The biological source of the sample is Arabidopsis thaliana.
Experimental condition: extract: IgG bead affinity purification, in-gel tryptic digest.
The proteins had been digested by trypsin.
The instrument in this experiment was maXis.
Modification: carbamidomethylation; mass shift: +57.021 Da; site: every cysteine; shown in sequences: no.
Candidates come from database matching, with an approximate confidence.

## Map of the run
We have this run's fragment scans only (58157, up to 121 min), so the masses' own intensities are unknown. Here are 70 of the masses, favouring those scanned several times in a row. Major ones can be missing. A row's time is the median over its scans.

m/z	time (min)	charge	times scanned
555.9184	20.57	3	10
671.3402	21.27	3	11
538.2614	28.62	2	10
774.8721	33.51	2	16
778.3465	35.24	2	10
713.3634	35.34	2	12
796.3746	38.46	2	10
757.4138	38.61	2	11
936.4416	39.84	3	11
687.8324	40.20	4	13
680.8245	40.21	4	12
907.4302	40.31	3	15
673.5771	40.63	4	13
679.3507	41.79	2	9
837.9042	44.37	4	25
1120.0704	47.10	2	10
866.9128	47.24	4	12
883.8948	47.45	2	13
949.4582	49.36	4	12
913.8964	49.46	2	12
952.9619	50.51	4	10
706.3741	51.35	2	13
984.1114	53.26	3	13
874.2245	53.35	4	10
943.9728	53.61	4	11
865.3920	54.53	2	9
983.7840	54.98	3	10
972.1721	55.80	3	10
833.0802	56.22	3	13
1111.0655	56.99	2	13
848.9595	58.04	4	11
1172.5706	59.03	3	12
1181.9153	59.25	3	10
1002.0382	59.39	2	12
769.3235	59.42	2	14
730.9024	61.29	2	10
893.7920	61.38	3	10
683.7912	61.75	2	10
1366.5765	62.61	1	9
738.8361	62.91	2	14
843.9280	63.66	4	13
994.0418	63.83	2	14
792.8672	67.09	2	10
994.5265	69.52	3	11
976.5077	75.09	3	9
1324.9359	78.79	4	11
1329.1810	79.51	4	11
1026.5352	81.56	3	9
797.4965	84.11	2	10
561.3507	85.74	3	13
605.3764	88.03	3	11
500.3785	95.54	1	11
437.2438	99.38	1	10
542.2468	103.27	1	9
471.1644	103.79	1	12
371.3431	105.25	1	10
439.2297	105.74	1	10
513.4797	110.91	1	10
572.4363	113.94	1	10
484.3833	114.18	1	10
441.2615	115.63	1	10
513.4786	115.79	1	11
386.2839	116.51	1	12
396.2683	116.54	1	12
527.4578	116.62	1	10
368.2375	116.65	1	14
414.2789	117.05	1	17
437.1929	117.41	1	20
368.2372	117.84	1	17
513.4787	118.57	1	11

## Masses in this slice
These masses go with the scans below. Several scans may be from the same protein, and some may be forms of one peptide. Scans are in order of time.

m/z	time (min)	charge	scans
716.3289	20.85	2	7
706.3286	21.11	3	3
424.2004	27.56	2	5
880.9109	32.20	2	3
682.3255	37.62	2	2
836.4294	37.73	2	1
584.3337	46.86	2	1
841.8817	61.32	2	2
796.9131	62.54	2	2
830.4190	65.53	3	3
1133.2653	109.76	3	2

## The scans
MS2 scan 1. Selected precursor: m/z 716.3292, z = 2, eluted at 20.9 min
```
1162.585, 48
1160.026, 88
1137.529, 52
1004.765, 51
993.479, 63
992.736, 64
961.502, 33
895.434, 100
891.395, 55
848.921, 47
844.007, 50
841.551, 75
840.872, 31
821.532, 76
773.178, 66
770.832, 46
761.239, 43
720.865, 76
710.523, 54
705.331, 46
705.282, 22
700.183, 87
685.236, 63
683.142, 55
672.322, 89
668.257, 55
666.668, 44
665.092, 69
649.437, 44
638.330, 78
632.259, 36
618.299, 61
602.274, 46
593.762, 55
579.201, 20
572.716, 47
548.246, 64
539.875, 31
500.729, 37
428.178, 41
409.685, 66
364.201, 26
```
ID: EVPTNDASPAM(ox)QR - very likely
Protein: Nodulin-like protein (At2g34350, O80784)
Peak assignments:
- y5, 618.299
- y6, 705.331
- y8, 891.395
- y11^2, 602.274
- y11-NH3^2, 593.762

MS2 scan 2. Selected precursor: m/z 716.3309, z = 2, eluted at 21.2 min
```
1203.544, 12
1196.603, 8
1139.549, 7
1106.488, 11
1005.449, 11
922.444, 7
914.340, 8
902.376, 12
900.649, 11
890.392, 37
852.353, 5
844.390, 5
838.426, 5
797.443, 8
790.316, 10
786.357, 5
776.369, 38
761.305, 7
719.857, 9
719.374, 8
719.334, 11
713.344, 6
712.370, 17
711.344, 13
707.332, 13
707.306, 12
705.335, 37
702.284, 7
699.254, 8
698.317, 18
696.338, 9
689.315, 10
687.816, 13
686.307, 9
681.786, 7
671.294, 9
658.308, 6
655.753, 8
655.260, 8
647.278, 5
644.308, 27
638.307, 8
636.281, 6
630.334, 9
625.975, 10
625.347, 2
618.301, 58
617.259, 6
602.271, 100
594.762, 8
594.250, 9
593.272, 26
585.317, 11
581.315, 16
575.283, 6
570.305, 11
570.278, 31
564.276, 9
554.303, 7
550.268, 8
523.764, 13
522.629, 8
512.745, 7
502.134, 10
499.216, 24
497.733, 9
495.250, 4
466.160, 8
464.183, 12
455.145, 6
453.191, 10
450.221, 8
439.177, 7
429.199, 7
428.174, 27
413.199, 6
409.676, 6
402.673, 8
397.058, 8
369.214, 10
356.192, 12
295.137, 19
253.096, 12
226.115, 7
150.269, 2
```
Same precursor as scan 1 and at about the same time. The peaks in common include scan 1's y5, y6 and y11^2.
ID: EVPTNDASPAM(ox)QR - near certain
Protein: Nodulin-like protein (At2g34350, O80784)
Peak assignments:
- y5, 618.301
- y6, 705.335
- y7, 776.369
- y9, 1005.449
- y10, 1106.488
- y11, 1203.544
- y11^2, 602.271
- y5-CH4SO, 554.303
- y7-CH4SO, 712.370
- y11-CH4SO, 1139.549
- y11-CH4SO^2, 570.278
- y11-H2O^2, 593.272
- precursor-H2O^2, 707.332
- internal PTND, 428.174
- internal PTNDA, 499.216

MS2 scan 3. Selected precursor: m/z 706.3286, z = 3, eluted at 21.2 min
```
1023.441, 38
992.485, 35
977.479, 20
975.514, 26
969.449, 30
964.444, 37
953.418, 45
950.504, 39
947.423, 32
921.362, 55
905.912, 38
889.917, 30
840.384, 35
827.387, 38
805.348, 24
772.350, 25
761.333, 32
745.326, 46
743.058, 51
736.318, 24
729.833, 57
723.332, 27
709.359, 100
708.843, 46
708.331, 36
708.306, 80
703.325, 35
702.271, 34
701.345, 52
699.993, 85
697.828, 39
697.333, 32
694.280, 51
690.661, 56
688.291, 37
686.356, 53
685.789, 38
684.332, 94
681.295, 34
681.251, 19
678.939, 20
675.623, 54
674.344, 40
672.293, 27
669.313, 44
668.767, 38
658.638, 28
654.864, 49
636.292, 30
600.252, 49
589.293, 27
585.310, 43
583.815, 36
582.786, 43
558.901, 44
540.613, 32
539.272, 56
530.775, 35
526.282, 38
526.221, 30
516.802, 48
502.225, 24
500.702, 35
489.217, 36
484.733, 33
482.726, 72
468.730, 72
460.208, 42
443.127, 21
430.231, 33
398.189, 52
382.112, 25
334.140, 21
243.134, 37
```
ID: LEDRPSEHLSETSM(ox)NVEK - very likely
Protein: AT-rich interactive domain-containing protein 3 (ARID3, Q940Y3)
Peak assignments:
- y5, 636.292
- y6, 723.332
- y8, 953.418
- b2, 243.134
- b7, 827.387
- b8, 964.444
- b8^2, 482.726
- b9^2, 539.272
- b10^2, 582.786
- b12^2, 697.828
- y13-NH3^2, 745.326
- b8-NH3, 947.423

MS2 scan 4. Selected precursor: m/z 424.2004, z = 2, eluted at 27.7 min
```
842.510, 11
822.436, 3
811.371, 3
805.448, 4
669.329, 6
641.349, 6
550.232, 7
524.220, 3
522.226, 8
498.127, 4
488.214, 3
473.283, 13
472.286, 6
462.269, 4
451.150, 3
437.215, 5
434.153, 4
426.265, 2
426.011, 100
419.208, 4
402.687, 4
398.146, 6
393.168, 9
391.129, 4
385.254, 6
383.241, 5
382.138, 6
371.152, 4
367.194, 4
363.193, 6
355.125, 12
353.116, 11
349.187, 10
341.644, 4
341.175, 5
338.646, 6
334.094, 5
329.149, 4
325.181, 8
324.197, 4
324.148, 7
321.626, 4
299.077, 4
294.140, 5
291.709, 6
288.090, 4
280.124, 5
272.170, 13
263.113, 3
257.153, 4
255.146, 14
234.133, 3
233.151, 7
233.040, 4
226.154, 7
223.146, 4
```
ID: unidentified

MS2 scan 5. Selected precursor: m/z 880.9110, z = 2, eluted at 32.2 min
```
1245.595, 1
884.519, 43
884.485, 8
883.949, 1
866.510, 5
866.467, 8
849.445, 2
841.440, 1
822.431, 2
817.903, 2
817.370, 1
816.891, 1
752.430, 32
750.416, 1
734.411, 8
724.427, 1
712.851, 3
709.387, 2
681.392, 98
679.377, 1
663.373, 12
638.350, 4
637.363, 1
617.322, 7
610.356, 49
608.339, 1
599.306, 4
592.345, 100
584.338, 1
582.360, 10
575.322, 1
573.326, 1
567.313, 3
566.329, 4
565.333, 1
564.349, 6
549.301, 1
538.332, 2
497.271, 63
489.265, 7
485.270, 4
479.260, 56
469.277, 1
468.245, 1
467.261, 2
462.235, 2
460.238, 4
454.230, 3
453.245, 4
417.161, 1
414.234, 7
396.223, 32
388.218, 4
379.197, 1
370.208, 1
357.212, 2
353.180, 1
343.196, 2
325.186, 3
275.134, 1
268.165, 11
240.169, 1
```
ID: DTAEVQEETANIPESK - very likely
Protein: AT-rich interactive domain-containing protein 3 (ARID3, Q940Y3)
Peak assignments:
- y4, 460.238
- y5, 573.326
- y11, 1245.595
- b4, 417.161
- y8-H2O, 841.440

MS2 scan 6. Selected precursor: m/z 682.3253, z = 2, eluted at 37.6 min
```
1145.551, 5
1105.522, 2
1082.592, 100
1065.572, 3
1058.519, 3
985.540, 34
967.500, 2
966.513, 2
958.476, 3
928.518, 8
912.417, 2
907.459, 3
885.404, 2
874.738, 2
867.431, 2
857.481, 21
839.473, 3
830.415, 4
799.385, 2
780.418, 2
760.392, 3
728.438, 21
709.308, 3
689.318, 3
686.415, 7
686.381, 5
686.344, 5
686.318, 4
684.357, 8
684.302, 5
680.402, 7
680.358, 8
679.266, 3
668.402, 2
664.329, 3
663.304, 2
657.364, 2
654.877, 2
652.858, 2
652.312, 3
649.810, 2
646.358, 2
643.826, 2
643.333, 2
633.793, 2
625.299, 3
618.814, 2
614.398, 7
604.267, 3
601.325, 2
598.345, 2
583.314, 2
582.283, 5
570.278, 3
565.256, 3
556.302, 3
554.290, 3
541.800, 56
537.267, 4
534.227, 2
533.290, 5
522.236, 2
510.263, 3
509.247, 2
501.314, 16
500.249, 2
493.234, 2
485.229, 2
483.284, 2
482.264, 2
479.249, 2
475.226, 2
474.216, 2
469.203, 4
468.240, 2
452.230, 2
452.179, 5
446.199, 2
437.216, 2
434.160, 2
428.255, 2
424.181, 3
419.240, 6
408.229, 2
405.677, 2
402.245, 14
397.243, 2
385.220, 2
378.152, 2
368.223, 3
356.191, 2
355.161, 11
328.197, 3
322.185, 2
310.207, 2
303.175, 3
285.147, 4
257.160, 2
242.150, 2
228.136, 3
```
ID: AFSTGAWSHPFR - very likely
Protein: DNA-directed RNA polymerase D subunit 2b (NRPD2b, Q9LV32) (or a close relative)
Peak assignments:
- y2, 322.185
- y3, 419.240
- y4, 556.302
- y5, 643.333
- y9, 1058.519
- y10, 1145.551
- b5-H2O, 446.199

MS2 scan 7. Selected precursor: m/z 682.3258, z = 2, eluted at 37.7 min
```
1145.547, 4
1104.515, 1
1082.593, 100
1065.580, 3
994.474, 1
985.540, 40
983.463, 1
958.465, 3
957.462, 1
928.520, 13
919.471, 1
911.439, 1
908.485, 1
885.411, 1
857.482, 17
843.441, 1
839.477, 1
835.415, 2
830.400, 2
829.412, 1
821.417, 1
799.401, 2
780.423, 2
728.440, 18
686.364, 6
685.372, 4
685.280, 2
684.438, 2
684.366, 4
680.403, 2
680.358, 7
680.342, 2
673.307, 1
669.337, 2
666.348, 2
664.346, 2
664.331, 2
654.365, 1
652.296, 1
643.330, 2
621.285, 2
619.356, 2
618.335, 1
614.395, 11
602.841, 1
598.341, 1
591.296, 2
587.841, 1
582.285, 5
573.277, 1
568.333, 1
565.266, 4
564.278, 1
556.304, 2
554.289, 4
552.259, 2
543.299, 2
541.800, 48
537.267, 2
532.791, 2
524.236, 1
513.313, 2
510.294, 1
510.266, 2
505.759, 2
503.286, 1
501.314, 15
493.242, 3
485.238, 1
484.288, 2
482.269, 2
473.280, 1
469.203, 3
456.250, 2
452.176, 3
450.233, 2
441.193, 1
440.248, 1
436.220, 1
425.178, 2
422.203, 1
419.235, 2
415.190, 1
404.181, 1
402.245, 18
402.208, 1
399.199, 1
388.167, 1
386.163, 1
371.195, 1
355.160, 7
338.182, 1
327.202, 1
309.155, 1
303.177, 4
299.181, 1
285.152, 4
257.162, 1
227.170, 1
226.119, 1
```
The same precursor as scan 6 and at about the same time. The peaks in common include scan 6's y3, y4, y5 and y10.
ID: AFSTGAWSHPFR - very likely
Protein: DNA-directed RNA polymerase D subunit 2b (NRPD2b, Q9LV32) (or a close relative)
Peak assignments:
- y3, 419.235
- y4, 556.304
- y5, 643.330
- y6, 829.412
- y8, 957.462
- y10, 1145.547
- y10^2, 573.277
- y3-NH3, 402.208
- y10-H2O^2, 564.278

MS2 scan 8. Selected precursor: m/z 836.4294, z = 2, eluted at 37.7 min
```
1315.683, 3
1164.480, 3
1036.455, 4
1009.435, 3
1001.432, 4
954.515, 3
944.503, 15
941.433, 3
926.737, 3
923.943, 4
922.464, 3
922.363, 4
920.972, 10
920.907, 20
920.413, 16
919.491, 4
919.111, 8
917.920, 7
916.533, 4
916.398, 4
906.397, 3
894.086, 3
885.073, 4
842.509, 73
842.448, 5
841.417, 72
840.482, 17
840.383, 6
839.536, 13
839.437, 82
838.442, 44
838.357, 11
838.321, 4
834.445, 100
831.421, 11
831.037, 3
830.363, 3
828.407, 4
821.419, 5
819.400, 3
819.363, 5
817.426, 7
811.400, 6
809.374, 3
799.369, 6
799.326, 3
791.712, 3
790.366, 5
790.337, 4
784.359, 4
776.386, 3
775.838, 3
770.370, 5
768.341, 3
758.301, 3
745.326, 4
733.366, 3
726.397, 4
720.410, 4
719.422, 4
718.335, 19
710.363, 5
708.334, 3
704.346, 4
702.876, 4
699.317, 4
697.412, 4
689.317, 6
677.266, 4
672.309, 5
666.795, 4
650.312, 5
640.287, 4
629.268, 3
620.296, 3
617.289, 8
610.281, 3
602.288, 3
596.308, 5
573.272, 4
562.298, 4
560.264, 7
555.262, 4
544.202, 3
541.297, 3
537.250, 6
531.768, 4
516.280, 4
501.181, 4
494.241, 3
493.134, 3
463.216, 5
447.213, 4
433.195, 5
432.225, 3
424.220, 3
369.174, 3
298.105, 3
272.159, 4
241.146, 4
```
ID: no peptide assigned

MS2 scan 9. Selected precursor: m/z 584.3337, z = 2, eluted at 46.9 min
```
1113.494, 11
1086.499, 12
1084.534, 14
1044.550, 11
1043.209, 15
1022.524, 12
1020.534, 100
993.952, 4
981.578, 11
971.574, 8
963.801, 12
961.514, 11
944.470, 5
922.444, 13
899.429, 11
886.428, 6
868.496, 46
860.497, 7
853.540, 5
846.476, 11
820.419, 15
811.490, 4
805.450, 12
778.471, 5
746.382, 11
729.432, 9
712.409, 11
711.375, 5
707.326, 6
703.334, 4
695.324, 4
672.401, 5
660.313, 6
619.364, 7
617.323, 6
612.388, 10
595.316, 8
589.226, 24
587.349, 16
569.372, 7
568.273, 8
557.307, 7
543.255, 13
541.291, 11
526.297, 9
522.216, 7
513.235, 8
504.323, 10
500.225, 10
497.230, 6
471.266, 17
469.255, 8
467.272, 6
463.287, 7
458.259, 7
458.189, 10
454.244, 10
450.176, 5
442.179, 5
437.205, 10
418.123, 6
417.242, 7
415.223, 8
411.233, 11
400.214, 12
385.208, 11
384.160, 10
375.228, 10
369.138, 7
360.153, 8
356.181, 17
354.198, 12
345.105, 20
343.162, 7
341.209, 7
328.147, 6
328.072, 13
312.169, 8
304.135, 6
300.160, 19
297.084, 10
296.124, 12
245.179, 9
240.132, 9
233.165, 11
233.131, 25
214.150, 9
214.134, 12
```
ID: WLGVQIPQAR - very likely
Protein: Dual specificity protein phosphatase PHS1 (PHS1, Q75QN6)
Peak assignments:
- y4, 471.266
- y6, 712.409
- y8, 868.496
- y9, 981.578
- y4-NH3, 454.244

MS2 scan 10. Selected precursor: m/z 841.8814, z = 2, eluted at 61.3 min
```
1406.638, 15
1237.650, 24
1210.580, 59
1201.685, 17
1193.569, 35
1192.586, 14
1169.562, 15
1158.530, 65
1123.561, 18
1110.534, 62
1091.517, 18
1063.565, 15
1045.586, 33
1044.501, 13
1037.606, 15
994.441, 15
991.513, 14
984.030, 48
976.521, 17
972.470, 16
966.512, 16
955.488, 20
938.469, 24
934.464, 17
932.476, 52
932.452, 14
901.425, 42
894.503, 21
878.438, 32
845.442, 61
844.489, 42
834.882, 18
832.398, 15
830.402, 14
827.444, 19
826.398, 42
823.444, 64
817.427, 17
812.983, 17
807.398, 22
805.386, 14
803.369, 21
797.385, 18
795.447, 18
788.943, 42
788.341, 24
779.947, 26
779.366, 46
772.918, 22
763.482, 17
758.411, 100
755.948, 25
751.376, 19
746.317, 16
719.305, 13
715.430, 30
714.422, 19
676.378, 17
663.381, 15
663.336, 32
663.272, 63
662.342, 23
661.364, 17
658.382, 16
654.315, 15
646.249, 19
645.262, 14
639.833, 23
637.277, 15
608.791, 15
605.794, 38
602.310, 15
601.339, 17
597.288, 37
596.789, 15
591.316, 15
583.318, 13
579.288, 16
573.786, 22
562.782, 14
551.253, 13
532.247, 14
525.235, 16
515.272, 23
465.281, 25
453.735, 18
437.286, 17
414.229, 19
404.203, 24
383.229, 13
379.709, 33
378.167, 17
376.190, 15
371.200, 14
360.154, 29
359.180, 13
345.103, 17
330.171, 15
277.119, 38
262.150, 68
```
ID: FETFDAALDEFYSK - very likely
Protein: CCHC-type domain-containing protein (C24_LOCUS25068, A0A5S9YCR3)
Peak assignments:
- y6, 788.341
- y7, 901.425
- y8, 972.470
- y10, 1158.530
- y12, 1406.638
- b2, 277.119
- b3, 378.167
- b4, 525.235
- b3-H2O, 360.154

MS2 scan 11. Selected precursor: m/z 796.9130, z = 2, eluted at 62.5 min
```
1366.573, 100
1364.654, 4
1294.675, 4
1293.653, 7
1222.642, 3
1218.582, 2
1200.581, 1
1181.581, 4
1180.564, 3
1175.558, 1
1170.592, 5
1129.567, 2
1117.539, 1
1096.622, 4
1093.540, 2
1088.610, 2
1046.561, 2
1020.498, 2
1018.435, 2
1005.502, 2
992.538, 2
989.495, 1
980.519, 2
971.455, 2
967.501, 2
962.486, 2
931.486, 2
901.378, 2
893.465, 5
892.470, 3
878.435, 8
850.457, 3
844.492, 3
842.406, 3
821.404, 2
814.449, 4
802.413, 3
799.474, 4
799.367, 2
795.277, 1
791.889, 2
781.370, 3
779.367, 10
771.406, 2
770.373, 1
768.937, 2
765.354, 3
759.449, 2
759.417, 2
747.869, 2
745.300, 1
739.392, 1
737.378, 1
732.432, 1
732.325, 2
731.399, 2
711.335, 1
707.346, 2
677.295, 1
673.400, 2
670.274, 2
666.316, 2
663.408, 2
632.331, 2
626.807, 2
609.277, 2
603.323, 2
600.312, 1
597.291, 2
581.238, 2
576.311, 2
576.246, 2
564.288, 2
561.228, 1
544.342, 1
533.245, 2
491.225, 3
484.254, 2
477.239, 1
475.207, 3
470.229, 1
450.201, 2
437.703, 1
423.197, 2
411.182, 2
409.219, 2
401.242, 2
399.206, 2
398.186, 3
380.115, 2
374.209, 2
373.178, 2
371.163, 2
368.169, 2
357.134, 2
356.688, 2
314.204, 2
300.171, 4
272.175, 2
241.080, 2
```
ID: LWISNSPWTVSFR - very likely
Protein: DNA-directed RNA polymerase D subunit 2b (NRPD2b, Q9LV32) (or a close relative)
Peak assignments:
- y3, 409.219
- y7, 892.470
- y9, 1093.540
- y10, 1180.564
- y11, 1293.653
- b2, 300.171
- y8-NH3, 962.486
- a2, 272.175

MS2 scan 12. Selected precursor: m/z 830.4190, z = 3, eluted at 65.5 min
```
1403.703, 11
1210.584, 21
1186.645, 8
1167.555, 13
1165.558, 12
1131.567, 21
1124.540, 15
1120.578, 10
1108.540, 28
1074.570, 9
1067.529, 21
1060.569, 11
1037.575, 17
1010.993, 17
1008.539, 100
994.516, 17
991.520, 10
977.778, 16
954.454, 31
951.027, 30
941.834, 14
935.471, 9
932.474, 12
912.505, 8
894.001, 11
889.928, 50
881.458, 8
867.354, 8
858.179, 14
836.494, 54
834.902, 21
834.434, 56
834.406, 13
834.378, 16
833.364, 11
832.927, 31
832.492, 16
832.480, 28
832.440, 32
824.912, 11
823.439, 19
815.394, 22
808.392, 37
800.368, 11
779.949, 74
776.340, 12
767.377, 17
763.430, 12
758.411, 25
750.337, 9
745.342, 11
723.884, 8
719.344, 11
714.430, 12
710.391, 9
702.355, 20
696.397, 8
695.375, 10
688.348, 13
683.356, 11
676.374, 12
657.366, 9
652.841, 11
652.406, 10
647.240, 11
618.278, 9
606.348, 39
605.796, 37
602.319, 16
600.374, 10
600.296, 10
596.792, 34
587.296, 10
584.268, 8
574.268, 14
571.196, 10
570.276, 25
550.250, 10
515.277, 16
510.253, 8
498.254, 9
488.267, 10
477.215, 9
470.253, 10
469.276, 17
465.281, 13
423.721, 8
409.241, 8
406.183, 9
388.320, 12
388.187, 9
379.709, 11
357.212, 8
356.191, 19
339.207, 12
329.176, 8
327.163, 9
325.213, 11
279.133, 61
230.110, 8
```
ID: LNQILEYPDPVGHVFSEAFWK - very likely
Protein: Protein NAP1 (NAP1, Q5S2C4)
Peak assignments:
- y6, 767.377
- y12, 1403.703
- y12^2, 702.355
- y14^2, 808.392
- y15^2, 889.928
- y16^2, 954.454
- y17^2, 1010.993
- y18^2, 1067.529
- y19^2, 1131.567
- b3, 356.191
- b4, 469.276
- y6-NH3, 750.337
- y8-H2O^2, 498.254

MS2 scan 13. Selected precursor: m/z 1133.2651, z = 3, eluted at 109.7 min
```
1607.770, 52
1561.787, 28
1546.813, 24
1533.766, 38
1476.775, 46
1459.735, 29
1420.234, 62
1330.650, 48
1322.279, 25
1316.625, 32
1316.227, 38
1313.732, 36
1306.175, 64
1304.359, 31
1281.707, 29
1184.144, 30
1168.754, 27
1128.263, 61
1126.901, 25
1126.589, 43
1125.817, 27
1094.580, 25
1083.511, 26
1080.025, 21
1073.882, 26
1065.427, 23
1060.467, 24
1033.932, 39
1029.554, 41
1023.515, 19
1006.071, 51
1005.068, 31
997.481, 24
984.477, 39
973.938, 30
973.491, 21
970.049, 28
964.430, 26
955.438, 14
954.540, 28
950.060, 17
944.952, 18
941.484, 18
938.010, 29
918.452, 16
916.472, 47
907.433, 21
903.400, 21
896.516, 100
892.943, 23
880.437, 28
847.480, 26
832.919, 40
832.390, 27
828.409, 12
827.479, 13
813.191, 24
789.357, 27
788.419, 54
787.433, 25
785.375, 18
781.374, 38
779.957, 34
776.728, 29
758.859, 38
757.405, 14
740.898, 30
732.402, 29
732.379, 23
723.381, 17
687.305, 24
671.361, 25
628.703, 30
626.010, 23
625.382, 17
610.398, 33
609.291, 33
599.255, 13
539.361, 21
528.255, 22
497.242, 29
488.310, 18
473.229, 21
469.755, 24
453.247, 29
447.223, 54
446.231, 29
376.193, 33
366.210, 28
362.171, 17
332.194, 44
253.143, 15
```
ID: KLDDNEIQLLVQAVIVFEDWLEDIINGQK - very likely
Protein: CCHC-type domain-containing protein (C24_LOCUS25068, A0A5S9YCR3)
Peak assignments:
- y3, 332.194
- y4, 446.231
- y7, 787.433
- y8, 916.472
- y9, 1029.554
- y11, 1330.650
- y12, 1459.735
- b7, 828.409
- b11, 1281.707
- b13^2, 740.898
- b16^2, 896.516
- b17^2, 970.049
- b22^2, 1306.175
- b24^2, 1420.234
- b25^2, 1476.775
- b13-NH3^2, 732.379

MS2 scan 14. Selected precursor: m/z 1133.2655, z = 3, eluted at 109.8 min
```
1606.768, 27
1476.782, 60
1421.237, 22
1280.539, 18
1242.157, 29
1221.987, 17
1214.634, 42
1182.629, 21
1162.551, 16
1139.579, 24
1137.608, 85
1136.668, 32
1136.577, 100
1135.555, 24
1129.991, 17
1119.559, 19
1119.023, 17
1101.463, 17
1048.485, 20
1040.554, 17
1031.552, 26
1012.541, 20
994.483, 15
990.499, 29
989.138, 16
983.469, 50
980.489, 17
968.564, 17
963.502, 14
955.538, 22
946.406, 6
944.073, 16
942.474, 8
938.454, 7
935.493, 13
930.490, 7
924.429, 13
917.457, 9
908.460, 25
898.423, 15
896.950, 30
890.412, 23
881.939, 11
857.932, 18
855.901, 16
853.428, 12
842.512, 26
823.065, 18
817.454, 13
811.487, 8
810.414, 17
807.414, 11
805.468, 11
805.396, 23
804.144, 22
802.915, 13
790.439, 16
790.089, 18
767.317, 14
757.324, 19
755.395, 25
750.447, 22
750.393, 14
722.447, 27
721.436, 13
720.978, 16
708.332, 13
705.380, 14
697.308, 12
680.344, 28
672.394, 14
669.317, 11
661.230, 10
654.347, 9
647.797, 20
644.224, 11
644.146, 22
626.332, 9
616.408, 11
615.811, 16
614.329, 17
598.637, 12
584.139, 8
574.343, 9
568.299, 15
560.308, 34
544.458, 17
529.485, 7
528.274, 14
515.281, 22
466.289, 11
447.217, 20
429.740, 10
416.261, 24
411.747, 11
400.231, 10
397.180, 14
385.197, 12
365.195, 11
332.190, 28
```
ID: KLDDNEIQLLVQAVIVFEDWLEDIINGQK - very likely
Protein: CCHC-type domain-containing protein (C24_LOCUS25068, A0A5S9YCR3)
Peak assignments:
- y3, 332.190
- y6, 672.394
- y9^2, 515.281
- y13, 1606.768
- y14^2, 853.428
- b10, 1182.629
- b12^2, 705.380
- b14^2, 790.439
- b25^2, 1476.782
- y9-NH3, 1012.541
- b6-H2O, 697.308
- b8-H2O, 938.454

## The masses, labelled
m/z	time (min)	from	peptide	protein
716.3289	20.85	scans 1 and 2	EVPTNDASPAM(ox)QR	Nodulin-like protein (O80784)
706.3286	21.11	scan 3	LEDRPSEHLSETSM(ox)NVEK	ARID3
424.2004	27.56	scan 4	unknown	-
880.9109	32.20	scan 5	DTAEVQEETANIPESK	ARID3
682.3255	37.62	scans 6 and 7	AFSTGAWSHPFR	NRPD2b (or a close relative)
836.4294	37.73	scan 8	unknown	-
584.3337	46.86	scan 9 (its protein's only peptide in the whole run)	WLGVQIPQAR	PHS1 (rests on one peptide)
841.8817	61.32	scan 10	FETFDAALDEFYSK	CCHC-type domain-containing protein (A0A5S9YCR3)
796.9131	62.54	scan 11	LWISNSPWTVSFR	NRPD2b (or a close relative)
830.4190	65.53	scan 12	LNQILEYPDPVGHVFSEAFWK	NAP1
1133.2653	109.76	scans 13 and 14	KLDDNEIQLLVQAVIVFEDWLEDIINGQK	CCHC-type domain-containing protein (A0A5S9YCR3)

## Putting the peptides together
- Scans 3 and 5: 2 peptides of AT-rich interactive domain-containing protein 3 (ARID3, Q940Y3). These scans cover residues 154-169 and 307-324 of its 786 residues.
- Scans 6, 7 and 11: 2 peptides of DNA-directed RNA polymerase D subunit 2b (NRPD2b, Q9LV32). These scans cover residues 174-186 and 401-412 of its 1119 residues. Each could also come from a close relative.
- Scans 10, 13 and 14: 2 peptides of CCHC-type domain-containing protein (C24_LOCUS25068, A0A5S9YCR3). These scans cover residues 254-282 and 329-342 of its 1080 residues.